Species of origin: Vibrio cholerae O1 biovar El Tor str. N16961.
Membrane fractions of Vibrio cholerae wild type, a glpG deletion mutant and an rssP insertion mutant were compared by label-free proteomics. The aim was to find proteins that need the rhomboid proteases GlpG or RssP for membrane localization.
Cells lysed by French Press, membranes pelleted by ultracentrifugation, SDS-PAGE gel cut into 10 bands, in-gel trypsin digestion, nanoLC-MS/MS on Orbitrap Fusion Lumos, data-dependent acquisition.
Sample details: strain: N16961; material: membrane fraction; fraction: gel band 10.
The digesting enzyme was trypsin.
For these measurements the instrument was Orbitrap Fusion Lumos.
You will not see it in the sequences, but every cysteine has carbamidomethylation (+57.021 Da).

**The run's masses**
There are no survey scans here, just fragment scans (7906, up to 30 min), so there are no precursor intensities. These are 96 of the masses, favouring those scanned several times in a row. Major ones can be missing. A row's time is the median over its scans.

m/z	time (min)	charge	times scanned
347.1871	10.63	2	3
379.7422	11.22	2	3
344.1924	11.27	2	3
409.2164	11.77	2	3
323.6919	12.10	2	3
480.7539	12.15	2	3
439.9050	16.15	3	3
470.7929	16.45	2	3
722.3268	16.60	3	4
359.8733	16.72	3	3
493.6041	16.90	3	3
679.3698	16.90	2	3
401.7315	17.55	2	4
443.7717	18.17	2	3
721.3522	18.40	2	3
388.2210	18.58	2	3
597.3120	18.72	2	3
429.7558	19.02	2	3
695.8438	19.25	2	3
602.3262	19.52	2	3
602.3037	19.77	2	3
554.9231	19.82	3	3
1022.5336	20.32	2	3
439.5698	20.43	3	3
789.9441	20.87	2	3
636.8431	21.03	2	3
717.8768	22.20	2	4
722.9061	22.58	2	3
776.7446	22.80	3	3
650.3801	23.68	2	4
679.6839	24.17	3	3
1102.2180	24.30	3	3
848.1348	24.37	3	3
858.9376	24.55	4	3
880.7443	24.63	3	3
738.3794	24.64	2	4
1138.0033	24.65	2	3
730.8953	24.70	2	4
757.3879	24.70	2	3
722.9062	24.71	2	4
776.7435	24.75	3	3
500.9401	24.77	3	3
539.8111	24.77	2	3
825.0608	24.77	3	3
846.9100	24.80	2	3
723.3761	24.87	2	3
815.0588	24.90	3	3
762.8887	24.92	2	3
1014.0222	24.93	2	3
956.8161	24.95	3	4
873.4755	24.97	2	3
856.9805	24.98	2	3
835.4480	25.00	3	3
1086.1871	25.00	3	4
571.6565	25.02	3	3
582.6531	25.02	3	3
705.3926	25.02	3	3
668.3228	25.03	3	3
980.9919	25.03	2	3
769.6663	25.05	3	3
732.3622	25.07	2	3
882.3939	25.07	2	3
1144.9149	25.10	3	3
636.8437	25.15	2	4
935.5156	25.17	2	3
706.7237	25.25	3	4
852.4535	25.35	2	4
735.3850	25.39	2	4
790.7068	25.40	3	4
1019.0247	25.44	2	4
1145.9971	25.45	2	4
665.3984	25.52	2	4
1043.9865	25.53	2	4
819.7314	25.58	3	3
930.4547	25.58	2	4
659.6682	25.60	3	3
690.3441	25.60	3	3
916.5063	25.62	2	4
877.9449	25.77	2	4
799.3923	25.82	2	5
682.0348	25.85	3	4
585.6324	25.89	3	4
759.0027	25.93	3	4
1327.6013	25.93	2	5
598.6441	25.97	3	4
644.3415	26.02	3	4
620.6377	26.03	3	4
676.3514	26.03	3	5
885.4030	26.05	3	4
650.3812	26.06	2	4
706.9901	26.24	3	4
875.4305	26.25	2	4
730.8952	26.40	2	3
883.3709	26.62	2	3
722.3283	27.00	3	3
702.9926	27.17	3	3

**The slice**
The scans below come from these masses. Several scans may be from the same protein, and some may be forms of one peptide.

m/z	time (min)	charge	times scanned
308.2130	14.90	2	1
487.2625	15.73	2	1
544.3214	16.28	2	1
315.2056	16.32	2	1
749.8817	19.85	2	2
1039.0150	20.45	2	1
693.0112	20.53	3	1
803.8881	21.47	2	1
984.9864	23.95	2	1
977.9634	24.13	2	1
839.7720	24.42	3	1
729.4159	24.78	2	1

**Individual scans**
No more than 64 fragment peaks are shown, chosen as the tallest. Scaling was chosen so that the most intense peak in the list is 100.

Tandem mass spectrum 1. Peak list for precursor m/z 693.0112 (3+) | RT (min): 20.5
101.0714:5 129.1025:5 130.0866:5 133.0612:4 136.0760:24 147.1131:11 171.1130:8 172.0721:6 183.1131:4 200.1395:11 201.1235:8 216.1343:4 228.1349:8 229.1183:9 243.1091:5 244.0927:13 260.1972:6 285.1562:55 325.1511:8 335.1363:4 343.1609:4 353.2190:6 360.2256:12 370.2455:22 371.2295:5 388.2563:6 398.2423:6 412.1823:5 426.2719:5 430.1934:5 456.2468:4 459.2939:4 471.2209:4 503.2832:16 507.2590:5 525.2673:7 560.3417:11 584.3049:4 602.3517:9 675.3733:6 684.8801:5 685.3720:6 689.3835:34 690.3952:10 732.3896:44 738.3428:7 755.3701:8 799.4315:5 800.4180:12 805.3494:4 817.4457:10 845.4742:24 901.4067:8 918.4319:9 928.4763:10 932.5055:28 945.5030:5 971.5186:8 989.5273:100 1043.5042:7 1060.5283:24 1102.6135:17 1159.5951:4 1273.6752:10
ID: IDINQGNYVDQQSVDQLK, secure
Source protein: Outer membrane protein assembly factor BamE (bamE, P0C6Q9)
Fragment ions:
101.0714 5 Imm-Q
129.1025 5 y(1)-H2O
130.0866 5 y(1)-NH3
133.0612 4 none
136.0760 24 Imm-Y
147.1131 11 y(1)
171.1130 8 none
172.0721 6 none
183.1131 4 none
200.1395 11 none
201.1235 8 a(2)
216.1343 4 none
228.1349 8 none
229.1183 9 b(2)
243.1091 5 none
244.0927 13 none
260.1972 6 y(2)
285.1562 55 none
325.1511 8 none
335.1363 4 internal GNY
343.1609 4 internal DIN
353.2190 6 none
360.2256 12 none
370.2455 22 y(3)-H2O
371.2295 5 y(3)-NH3
388.2563 6 y(3)
398.2423 6 none
412.1823 5 none
426.2719 5 none
430.1934 5 internal QSVD
456.2468 4 b(4)
459.2939 4 none
471.2209 4 internal DINQ
503.2832 16 y(4)
507.2590 5 none
525.2673 7 none
560.3417 11 none
584.3049 4 b(5)
602.3517 9 y(5)
675.3733 6 none
684.8801 5 none
685.3720 6 none
689.3835 34 y(6)
690.3952 10 none
732.3896 44 none
738.3428 7 b(7)-NH3
755.3701 8 b(7)
799.4315 5 y(7)-H2O
800.4180 12 y(7)-NH3
805.3494 4 none
817.4457 10 y(7)
845.4742 24 none
901.4067 8 b(8)-NH3
918.4319 9 b(8)
928.4763 10 y(8)-NH3
932.5055 28 none
945.5030 5 y(8)
971.5186 8 none
989.5273 100 none
1043.5042 7 y(9)-NH3
1060.5283 24 y(9)
1102.6135 17 none
1159.5951 4 y(10)
1273.6752 10 none
Likely co-fragmented peptide: IGNLGSLGDTVNVK (2+, m/z 693.88): b(2) at 171.11; b(3) at 285.16; y(3) at 360.23; b(4) at 398.24; y(4) at 459.29; y(5) at 560.34; y(6) at 675.37; y(7) at 732.39; y(8) at 845.47; y(9) at 932.51; y(10) at 989.53; y(11) at 1102.61; y(13) at 1273.68

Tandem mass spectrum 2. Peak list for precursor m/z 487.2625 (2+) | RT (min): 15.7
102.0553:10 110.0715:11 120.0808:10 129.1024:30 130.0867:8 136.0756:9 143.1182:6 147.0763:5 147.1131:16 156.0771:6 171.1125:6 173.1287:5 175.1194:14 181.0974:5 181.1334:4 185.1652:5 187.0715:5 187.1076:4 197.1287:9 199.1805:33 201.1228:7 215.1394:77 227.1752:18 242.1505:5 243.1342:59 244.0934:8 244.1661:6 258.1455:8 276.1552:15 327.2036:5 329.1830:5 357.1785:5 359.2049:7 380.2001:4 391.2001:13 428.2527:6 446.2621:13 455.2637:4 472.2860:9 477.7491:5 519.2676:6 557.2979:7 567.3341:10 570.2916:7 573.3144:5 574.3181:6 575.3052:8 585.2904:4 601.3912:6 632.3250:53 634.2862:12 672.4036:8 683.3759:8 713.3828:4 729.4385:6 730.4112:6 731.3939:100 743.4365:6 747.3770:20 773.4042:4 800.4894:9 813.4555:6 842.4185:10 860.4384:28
ID: LEVGEGIEK, secure
Source protein: Elongation factor Ts (tsf, Q9KPV3)
Fragment ions:
102.0553 10 Imm-E
110.0715 11 none
120.0808 10 none
129.1024 30 y(1)-H2O
130.0867 8 y(1)-NH3
136.0756 9 none
143.1182 6 internal GI-CO
147.0763 5 none
147.1131 16 y(1)
156.0771 6 none
171.1125 6 internal GI
173.1287 5 none
175.1194 14 none
181.0974 5 none
181.1334 4 none
185.1652 5 none
187.0715 5 internal GE
187.1076 4 none
197.1287 9 none
199.1805 33 none
201.1228 7 none
215.1394 77 a(2)
227.1752 18 none
242.1505 5 none
243.1342 59 b(2)
244.0934 8 internal GEG
244.1661 6 none
258.1455 8 y(2)-H2O
276.1552 15 y(2)
327.2036 5 none
329.1830 5 none
357.1785 5 internal GEGI
359.2049 7 none
380.2001 4 none
391.2001 13 none
428.2527 6 y(4)-H2O
446.2621 13 y(4)
455.2637 4 none
472.2860 9 none
477.7491 5 none
519.2676 6 none
557.2979 7 y(5)-H2O
567.3341 10 none
570.2916 7 none
573.3144 5 none
574.3181 6 none
575.3052 8 y(5)
585.2904 4 b(6)
601.3912 6 none
632.3250 53 y(6)
634.2862 12 none
672.4036 8 none
683.3759 8 none
713.3828 4 y(7)-H2O
729.4385 6 none
730.4112 6 none
731.3939 100 y(7)
743.4365 6 none
747.3770 20 none
773.4042 4 none
800.4894 9 none
813.4555 6 none
842.4185 10 none
860.4384 28 y(8)

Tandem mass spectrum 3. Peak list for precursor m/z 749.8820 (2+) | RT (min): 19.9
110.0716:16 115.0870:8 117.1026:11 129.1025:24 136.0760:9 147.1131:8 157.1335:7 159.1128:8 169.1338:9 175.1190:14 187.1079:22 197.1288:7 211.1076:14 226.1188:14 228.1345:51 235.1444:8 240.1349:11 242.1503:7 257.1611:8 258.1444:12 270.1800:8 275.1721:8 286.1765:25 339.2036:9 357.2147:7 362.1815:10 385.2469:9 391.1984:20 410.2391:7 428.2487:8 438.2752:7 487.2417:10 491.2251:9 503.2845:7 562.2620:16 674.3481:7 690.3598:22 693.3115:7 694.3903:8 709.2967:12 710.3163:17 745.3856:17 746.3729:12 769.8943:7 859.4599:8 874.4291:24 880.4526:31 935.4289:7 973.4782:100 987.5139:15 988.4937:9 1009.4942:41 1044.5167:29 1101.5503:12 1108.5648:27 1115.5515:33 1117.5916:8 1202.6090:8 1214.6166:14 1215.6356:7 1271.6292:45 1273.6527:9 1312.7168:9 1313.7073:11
ID: VQYVEGEALATYR, secure
Source protein: Elongation factor Ts (tsf, Q9KPV3)
Fragment ions:
110.0716 16 none
115.0870 8 none
117.1026 11 none
129.1025 24 none
136.0760 9 Imm-Y
147.1131 8 none
157.1335 7 none
159.1128 8 none
169.1338 9 none
175.1190 14 y(1)
187.1079 22 none
197.1288 7 none
211.1076 14 b(2)-NH3
226.1188 14 none
228.1345 51 b(2)
235.1444 8 none
240.1349 11 none
242.1503 7 none
257.1611 8 none
258.1444 12 none
270.1800 8 none
275.1721 8 none
286.1765 25 internal LAT
339.2036 9 none
357.2147 7 internal ALAT
362.1815 10 none
385.2469 9 none
391.1984 20 b(3)
410.2391 7 none
428.2487 8 none
438.2752 7 none
487.2417 10 none
491.2251 9 none
503.2845 7 none
562.2620 16 none
674.3481 7 none
690.3598 22 none
693.3115 7 none
694.3903 8 y(6)
709.2967 12 none
710.3163 17 none
745.3856 17 none
746.3729 12 none
769.8943 7 none
859.4599 8 none
874.4291 24 none
880.4526 31 y(8)
935.4289 7 none
973.4782 100 none
987.5139 15 none
988.4937 9 none
1009.4942 41 y(9)
1044.5167 29 none
1101.5503 12 none
1108.5648 27 y(10)
1115.5515 33 none
1117.5916 8 none
1202.6090 8 none
1214.6166 14 none
1215.6356 7 none
1271.6292 45 y(11)
1273.6527 9 none
1312.7168 9 none
1313.7073 11 none
Likely co-fragmented peptide: QIHEAMPQPVKELGADVEQK (3+, m/z 749.72): y(1) at 147.11; b(2) at 242.15; y(2) at 275.17; y(4) at 503.28; y(7) at 746.37; y(9) at 988.49; y(12) at 1312.72

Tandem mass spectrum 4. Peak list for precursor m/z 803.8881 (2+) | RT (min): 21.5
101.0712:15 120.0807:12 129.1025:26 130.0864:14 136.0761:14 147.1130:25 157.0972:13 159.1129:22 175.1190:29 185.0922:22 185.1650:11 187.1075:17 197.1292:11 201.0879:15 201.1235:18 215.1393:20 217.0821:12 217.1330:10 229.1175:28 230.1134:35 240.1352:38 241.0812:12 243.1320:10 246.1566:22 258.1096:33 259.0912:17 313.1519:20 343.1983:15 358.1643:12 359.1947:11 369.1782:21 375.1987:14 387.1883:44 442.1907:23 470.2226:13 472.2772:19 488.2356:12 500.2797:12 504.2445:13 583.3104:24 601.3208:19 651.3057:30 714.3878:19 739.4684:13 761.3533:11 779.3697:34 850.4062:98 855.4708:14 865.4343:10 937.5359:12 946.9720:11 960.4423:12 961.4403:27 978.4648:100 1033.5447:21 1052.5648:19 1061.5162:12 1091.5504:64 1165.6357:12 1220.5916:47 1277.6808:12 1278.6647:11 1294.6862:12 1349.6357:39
ID: ASVEELQAQFEEAR, secure
Source protein: Elongation factor Ts (tsf, Q9KPV3)
Fragment ions:
101.0712 15 Imm-Q
120.0807 12 Imm-F
129.1025 26 none
130.0864 14 none
136.0761 14 none
147.1130 25 none
157.0972 13 none
159.1129 22 internal SV-CO
175.1190 29 y(1)
185.0922 22 none
185.1650 11 none
187.1075 17 internal SV
197.1292 11 none
201.0879 15 internal EA
201.1235 18 internal VE-CO
215.1393 20 internal EL-CO
217.0821 12 none
217.1330 10 none
229.1175 28 internal VE
230.1134 35 none
240.1352 38 b(3)-H2O
241.0812 12 internal EE-H2O
243.1320 10 internal EL
246.1566 22 y(2)
258.1096 33 none
259.0912 17 internal EE
313.1519 20 none
343.1983 15 none
358.1643 12 internal VEE
359.1947 11 a(4)
369.1782 21 b(4)-H2O
375.1987 14 y(3)
387.1883 44 b(4)
442.1907 23 none
470.2226 13 none
472.2772 19 none
488.2356 12 none
500.2797 12 none
504.2445 13 y(4)
583.3104 24 none
601.3208 19 none
651.3057 30 y(5)
714.3878 19 none
739.4684 13 none
761.3533 11 y(6)-H2O
779.3697 34 y(6)
850.4062 98 y(7)
855.4708 14 none
865.4343 10 none
937.5359 12 none
946.9720 11 none
960.4423 12 none
961.4403 27 y(8)-NH3
978.4648 100 y(8)
1033.5447 21 none
1052.5648 19 none
1061.5162 12 none
1091.5504 64 y(9)
1165.6357 12 none
1220.5916 47 y(10)
1277.6808 12 none
1278.6647 11 none
1294.6862 12 none
1349.6357 39 y(11)

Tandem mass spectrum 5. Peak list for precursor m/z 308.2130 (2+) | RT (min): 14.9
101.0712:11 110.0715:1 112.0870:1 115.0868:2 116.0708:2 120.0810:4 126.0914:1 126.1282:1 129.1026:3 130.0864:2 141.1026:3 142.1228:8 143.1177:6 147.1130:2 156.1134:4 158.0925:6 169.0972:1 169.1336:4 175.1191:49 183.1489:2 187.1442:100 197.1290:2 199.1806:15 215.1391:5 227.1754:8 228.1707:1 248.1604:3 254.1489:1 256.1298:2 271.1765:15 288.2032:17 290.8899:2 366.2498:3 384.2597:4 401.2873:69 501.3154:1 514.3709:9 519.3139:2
ID: no confident match

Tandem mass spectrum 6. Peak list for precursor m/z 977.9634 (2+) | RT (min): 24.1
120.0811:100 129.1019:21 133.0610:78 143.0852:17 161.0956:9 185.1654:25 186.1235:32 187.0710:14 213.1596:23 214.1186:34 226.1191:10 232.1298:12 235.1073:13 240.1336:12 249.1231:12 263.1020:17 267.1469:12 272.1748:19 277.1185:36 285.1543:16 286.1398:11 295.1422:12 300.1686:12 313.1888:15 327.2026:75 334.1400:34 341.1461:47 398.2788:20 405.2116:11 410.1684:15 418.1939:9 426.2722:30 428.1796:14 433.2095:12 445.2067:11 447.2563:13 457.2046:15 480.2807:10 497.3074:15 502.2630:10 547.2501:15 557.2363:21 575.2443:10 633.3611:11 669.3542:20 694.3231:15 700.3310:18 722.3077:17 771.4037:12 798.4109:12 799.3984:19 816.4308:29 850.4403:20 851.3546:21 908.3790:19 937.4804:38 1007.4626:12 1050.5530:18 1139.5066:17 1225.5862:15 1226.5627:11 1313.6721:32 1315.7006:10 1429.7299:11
ID: LVNVAGDFPAGDSFFEGVN, secure
Source protein: Outer membrane protein assembly factor BamE (bamE, P0C6Q9)
Fragment ions:
120.0811 100 Imm-F
129.1019 21 none
133.0610 78 y(1)
143.0852 17 none
161.0956 9 none
185.1654 25 a(2)
186.1235 32 none
187.0710 14 none
213.1596 23 b(2)
214.1186 34 y(2)-H2O
226.1191 10 internal PAG
232.1298 12 y(2)
235.1073 13 none
240.1336 12 none
249.1231 12 none
263.1020 17 none
267.1469 12 none
272.1748 19 none
277.1185 36 none
285.1543 16 internal NVA
286.1398 11 internal EGV
295.1422 12 none
300.1686 12 none
313.1888 15 internal VNV
327.2026 75 b(3)
334.1400 34 internal FEG
341.1461 47 internal PAGD
398.2788 20 a(4)
405.2116 11 none
410.1684 15 none
418.1939 9 y(4)
426.2722 30 b(4)
428.1796 14 internal PAGDS
433.2095 12 internal FEGV
445.2067 11 none
447.2563 13 none
457.2046 15 none
480.2807 10 b(5)-NH3
497.3074 15 b(5)
502.2630 10 none
547.2501 15 y(5)-H2O
557.2363 21 none
575.2443 10 internal PAGDSF
633.3611 11 none
669.3542 20 b(7)
694.3231 15 y(6)-H2O
700.3310 18 none
722.3077 17 none
771.4037 12 none
798.4109 12 b(8)-H2O
799.3984 19 b(8)-NH3
816.4308 29 b(8)
850.4403 20 none
851.3546 21 none
908.3790 19 none
937.4804 38 none
1007.4626 12 none
1050.5530 18 none
1139.5066 17 y(11)
1225.5862 15 b(13)-H2O
1226.5627 11 b(13)-NH3
1313.6721 32 none
1315.7006 10 none
1429.7299 11 none

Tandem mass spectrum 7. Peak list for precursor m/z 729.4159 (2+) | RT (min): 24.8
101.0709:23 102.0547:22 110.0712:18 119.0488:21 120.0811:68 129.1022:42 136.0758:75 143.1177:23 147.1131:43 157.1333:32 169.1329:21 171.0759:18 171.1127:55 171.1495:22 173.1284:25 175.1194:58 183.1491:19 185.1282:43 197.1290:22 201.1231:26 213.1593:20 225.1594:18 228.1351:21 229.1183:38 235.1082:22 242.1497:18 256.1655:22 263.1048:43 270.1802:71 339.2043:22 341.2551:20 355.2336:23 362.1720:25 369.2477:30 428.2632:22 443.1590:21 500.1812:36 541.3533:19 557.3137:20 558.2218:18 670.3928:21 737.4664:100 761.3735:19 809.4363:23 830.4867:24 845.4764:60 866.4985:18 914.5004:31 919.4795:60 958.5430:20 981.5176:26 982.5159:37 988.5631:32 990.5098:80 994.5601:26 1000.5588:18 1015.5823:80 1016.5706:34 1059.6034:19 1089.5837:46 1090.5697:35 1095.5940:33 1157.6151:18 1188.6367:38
ID: IGVVVAGSADVETLK, probable
Source protein: Elongation factor Ts (tsf, Q9KPV3)
Fragment ions:
101.0709 23 none
102.0547 22 Imm-E
110.0712 18 none
119.0488 21 none
120.0811 68 none
129.1022 42 y(1)-H2O
136.0758 75 none
143.1177 23 a(2)
147.1131 43 y(1)
157.1333 32 none
169.1329 21 none
171.0759 18 none
171.1127 55 b(2)
171.1495 22 none
173.1284 25 none
175.1194 58 none
183.1491 19 none
185.1282 43 none
197.1290 22 none
201.1231 26 none
213.1593 20 none
225.1594 18 none
228.1351 21 internal VAG
229.1183 38 none
235.1082 22 none
242.1497 18 none
256.1655 22 internal GVV
263.1048 43 none
270.1802 71 b(3)
339.2043 22 none
341.2551 20 a(4)
355.2336 23 internal GVVV
362.1720 25 none
369.2477 30 b(4)
428.2632 22 none
443.1590 21 none
500.1812 36 none
541.3533 19 none
557.3137 20 none
558.2218 18 none
670.3928 21 none
737.4664 100 none
761.3735 19 none
809.4363 23 none
830.4867 24 none
845.4764 60 none
866.4985 18 none
914.5004 31 none
919.4795 60 y(9)
958.5430 20 none
981.5176 26 none
982.5159 37 none
988.5631 32 none
990.5098 80 y(10)
994.5601 26 none
1000.5588 18 none
1015.5823 80 none
1016.5706 34 none
1059.6034 19 none
1089.5837 46 y(11)
1090.5697 35 none
1095.5940 33 none
1157.6151 18 none
1188.6367 38 y(12)

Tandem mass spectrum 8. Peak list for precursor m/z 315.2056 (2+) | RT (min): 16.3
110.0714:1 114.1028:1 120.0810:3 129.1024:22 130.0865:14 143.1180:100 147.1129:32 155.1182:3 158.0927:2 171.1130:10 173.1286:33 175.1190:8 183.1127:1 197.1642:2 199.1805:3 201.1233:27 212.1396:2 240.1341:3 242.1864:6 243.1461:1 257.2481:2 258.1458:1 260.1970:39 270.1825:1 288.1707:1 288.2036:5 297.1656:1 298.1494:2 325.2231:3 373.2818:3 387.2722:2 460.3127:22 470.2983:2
ID: unassigned

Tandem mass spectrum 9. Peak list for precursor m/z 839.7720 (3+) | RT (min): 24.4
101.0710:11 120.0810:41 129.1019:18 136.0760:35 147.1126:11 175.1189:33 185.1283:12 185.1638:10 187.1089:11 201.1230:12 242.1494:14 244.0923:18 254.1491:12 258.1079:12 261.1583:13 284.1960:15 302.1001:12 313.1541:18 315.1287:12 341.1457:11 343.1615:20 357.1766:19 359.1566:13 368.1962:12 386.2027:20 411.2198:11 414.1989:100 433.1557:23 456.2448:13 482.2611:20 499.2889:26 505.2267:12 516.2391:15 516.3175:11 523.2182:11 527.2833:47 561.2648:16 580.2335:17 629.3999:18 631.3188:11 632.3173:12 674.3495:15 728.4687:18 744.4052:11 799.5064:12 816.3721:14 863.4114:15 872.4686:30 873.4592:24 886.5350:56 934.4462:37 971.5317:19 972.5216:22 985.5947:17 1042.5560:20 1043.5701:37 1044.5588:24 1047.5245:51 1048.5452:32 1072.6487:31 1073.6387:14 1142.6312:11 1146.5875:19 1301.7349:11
ID: TEQETQVLASETQSVSAVLEVIR, secure
Source protein: Methyl-accepting chemotaxis protein (VC_0282, Q9KV74)
Fragment ions:
101.0710 11 Imm-Q
120.0810 41 none
129.1019 18 none
136.0760 35 none
147.1126 11 none
175.1189 33 y(1)
185.1283 12 none
185.1638 10 none
187.1089 11 none
201.1230 12 none
242.1494 14 none
244.0923 18 none
254.1491 12 none
258.1079 12 none
261.1583 13 none
284.1960 15 internal VLA
302.1001 12 none
313.1541 18 none
315.1287 12 none
341.1457 11 b(3)-H2O
343.1615 20 none
357.1766 19 none
359.1566 13 b(3)
368.1962 12 none
386.2027 20 none
411.2198 11 none
414.1989 100 none
433.1557 23 none
456.2448 13 none
482.2611 20 none
499.2889 26 y(4)-NH3
505.2267 12 none
516.2391 15 none
516.3175 11 y(4)
523.2182 11 none
527.2833 47 none
561.2648 16 none
580.2335 17 none
629.3999 18 y(5)
631.3188 11 none
632.3173 12 none
674.3495 15 none
728.4687 18 y(6)
744.4052 11 none
799.5064 12 y(7)
816.3721 14 b(7)
863.4114 15 none
872.4686 30 none
873.4592 24 none
886.5350 56 y(8)
934.4462 37 none
971.5317 19 none
972.5216 22 none
985.5947 17 y(9)
1042.5560 20 none
1043.5701 37 none
1044.5588 24 none
1047.5245 51 none
1048.5452 32 none
1072.6487 31 y(10)
1073.6387 14 none
1142.6312 11 none
1146.5875 19 none
1301.7349 11 y(12)

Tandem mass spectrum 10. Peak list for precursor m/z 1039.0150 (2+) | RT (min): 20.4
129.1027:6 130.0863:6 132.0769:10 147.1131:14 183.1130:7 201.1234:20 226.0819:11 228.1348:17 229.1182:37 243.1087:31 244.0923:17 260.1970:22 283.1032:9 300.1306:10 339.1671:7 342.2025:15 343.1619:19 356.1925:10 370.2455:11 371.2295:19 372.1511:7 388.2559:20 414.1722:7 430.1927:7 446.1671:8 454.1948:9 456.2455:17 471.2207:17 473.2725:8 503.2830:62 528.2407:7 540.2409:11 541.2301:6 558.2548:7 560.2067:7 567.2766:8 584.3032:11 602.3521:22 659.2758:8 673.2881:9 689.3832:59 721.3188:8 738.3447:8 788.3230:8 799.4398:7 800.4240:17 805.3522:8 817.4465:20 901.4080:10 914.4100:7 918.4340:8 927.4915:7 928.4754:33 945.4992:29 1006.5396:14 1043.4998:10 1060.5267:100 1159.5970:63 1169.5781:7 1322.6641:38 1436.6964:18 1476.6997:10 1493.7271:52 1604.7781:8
Same neutral mass as scan 1, in a different charge state and at about the same time. The peaks in common include scan 1's y(3), y(4), y(5), y(6), y(7), y(8), y(9) and y(10).
ID: IDINQGNYVDQQSVDQLK, secure
Source protein: Outer membrane protein assembly factor BamE (bamE, P0C6Q9)
Fragment ions:
129.1027 6 y(1)-H2O
130.0863 6 y(1)-NH3
132.0769 10 none
147.1131 14 y(1)
183.1130 7 none
201.1234 20 a(2)
226.0819 11 none
228.1348 17 internal IN
229.1182 37 b(2)
243.1087 31 internal NQ
244.0923 17 internal DQ
260.1970 22 y(2)
283.1032 9 none
300.1306 10 internal NQG
339.1671 7 none
342.2025 15 b(3)
343.1619 19 internal DIN
356.1925 10 internal INQ
370.2455 11 y(3)-H2O
371.2295 19 y(3)-NH3
372.1511 7 internal DQQ
388.2559 20 y(3)
414.1722 7 internal NQGN
430.1927 7 internal QSVD
446.1671 8 none
454.1948 9 none
456.2455 17 b(4)
471.2207 17 internal DINQ
473.2725 8 none
503.2830 62 y(4)
528.2407 7 none
540.2409 11 none
541.2301 6 none
558.2548 7 none
560.2067 7 none
567.2766 8 b(5)-NH3
584.3032 11 b(5)
602.3521 22 y(5)
659.2758 8 none
673.2881 9 none
689.3832 59 y(6)
721.3188 8 none
738.3447 8 b(7)-NH3
788.3230 8 none
799.4398 7 none
800.4240 17 none
805.3522 8 none
817.4465 20 y(7)
901.4080 10 b(8)-NH3
914.4100 7 none
918.4340 8 b(8)
927.4915 7 y(8)-H2O
928.4754 33 y(8)-NH3
945.4992 29 y(8)
1006.5396 14 none
1043.4998 10 y(9)-NH3
1060.5267 100 y(9)
1159.5970 63 y(10)
1169.5781 7 none
1322.6641 38 y(11)
1436.6964 18 y(12)
1476.6997 10 y(13)-NH3
1493.7271 52 y(13)
1604.7781 8 none

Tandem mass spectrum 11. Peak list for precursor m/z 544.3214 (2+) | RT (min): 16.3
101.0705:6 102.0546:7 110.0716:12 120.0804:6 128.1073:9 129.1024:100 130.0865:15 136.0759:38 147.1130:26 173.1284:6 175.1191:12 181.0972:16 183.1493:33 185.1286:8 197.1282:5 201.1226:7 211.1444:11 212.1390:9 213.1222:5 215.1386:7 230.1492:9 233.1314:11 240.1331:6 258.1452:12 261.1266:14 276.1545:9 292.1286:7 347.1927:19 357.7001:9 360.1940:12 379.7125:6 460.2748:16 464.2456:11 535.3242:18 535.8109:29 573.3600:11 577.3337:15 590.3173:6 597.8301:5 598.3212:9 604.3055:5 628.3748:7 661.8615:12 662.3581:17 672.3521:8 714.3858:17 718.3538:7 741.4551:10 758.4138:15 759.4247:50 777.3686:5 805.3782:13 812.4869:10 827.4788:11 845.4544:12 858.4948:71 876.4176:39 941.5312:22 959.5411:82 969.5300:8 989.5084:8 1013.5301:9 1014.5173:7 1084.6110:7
ID: KTVGEILAEK, secure
Source protein: Elongation factor Ts (tsf, Q9KPV3)
Fragment ions:
101.0705 6 none
102.0546 7 Imm-E
110.0716 12 none
120.0804 6 none
128.1073 9 none
129.1024 100 y(1)-H2O
130.0865 15 y(1)-NH3
136.0759 38 none
147.1130 26 y(1)
173.1284 6 internal TV-CO
175.1191 12 none
181.0972 16 none
183.1493 33 none
185.1286 8 internal LA
197.1282 5 none
201.1226 7 internal TV
211.1444 11 none
212.1390 9 b(2)-H2O
213.1222 5 b(2)-NH3
215.1386 7 none
230.1492 9 b(2)
233.1314 11 none
240.1331 6 none
258.1452 12 b(5)²⁺
261.1266 14 none
276.1545 9 y(2)
292.1286 7 none
347.1927 19 y(3)
357.7001 9 none
360.1940 12 none
379.7125 6 none
460.2748 16 y(4)
464.2456 11 none
535.3242 18 none
535.8109 29 parent-NH3²⁺
573.3600 11 y(5)
577.3337 15 none
590.3173 6 none
597.8301 5 none
598.3212 9 none
604.3055 5 none
628.3748 7 none
661.8615 12 none
662.3581 17 none
672.3521 8 none
714.3858 17 none
718.3538 7 none
741.4551 10 b(7)
758.4138 15 none
759.4247 50 y(7)
777.3686 5 none
805.3782 13 none
812.4869 10 b(8)
827.4788 11 none
845.4544 12 none
858.4948 71 y(8)
876.4176 39 none
941.5312 22 b(9)
959.5411 82 y(9)
969.5300 8 none
989.5084 8 none
1013.5301 9 none
1014.5173 7 none
1084.6110 7 none

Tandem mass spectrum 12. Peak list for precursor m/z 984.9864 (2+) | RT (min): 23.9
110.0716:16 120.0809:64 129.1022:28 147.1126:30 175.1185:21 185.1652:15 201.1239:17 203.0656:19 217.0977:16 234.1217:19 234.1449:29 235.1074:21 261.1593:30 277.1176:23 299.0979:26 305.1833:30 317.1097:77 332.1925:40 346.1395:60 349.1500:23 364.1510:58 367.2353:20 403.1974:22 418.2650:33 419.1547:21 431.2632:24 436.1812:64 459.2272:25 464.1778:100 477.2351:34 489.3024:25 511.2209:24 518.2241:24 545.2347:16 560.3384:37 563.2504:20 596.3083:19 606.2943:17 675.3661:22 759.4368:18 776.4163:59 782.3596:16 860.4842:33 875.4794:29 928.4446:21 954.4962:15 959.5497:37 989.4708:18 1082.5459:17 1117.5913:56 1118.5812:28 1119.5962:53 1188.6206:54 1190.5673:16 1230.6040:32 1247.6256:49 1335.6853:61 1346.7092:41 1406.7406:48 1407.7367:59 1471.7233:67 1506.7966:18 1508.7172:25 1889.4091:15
ID: DSNFVAFANQVTDAALASK, secure
Source protein: Elongation factor Ts (tsf, Q9KPV3)
Fragment ions:
110.0716 16 none
120.0809 64 Imm-F
129.1022 28 y(1)-H2O
147.1126 30 y(1)
175.1185 21 none
185.1652 15 none
201.1239 17 none
203.0656 19 b(2)
217.0977 16 none
234.1217 19 none
234.1449 29 y(2)
235.1074 21 none
261.1593 30 none
277.1176 23 none
299.0979 26 b(3)-H2O
305.1833 30 y(3)
317.1097 77 b(3)
332.1925 40 none
346.1395 60 none
349.1500 23 internal SNF
364.1510 58 none
367.2353 20 none
403.1974 22 none
418.2650 33 y(4)
419.1547 21 none
431.2632 24 none
436.1812 64 a(4)
459.2272 25 none
464.1778 100 b(4)
477.2351 34 none
489.3024 25 y(5)
511.2209 24 none
518.2241 24 none
545.2347 16 b(5)-H2O
560.3384 37 y(6)
563.2504 20 b(5)
596.3083 19 none
606.2943 17 none
675.3661 22 y(7)
759.4368 18 none
776.4163 59 y(8)
782.3596 16 none
860.4842 33 none
875.4794 29 y(9)
928.4446 21 none
954.4962 15 none
959.5497 37 none
989.4708 18 none
1082.5459 17 none
1117.5913 56 y(11)
1118.5812 28 none
1119.5962 53 none
1188.6206 54 y(12)
1190.5673 16 none
1230.6040 32 none
1247.6256 49 none
1335.6853 61 y(13)
1346.7092 41 none
1406.7406 48 y(14)
1407.7367 59 y(14) 13C
1471.7233 67 none
1506.7966 18 none
1508.7172 25 none
1889.4091 15 none
Likely co-fragmented peptide: FSEFLVQCVTNTLVNAK (2+, m/z 985.51): b(2) at 235.11; y(3) at 332.19; b(3) at 364.15; y(4) at 431.26; b(4) at 511.22; y(7) at 759.44; y(8) at 860.48; y(9) at 959.55; y(12) at 1346.71

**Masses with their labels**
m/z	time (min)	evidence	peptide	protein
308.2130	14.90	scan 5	unassigned	-
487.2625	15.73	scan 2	LEVGEGIEK	tsf
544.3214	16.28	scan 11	KTVGEILAEK	tsf
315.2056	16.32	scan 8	unassigned	-
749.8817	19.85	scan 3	VQYVEGEALATYR	tsf
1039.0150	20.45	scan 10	IDINQGNYVDQQSVDQLK	bamE
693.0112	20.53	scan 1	IDINQGNYVDQQSVDQLK	bamE
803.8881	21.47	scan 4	ASVEELQAQFEEAR	tsf
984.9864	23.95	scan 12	DSNFVAFANQVTDAALASK	tsf
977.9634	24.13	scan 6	LVNVAGDFPAGDSFFEGVN	bamE
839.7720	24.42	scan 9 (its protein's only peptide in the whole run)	TEQETQVLASETQSVSAVLEVIR	Methyl-accepting chemotaxis protein (Q9KV74) (rests on one peptide)
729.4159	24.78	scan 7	IGVVVAGSADVETLK	tsf

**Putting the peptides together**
- Scans 1, 6 and 10: 2 peptides of Outer membrane protein assembly factor BamE (bamE, P0C6Q9). These scans cover residues 30-47 and 101-119 of its 119 residues.
- Scans 2, 3, 4, 7, 11 and 12: 6 peptides of Elongation factor Ts (tsf, Q9KPV3). These scans cover residues 85-117, 133-145, 150-164, 237-246 and 256-264 of its 280 residues.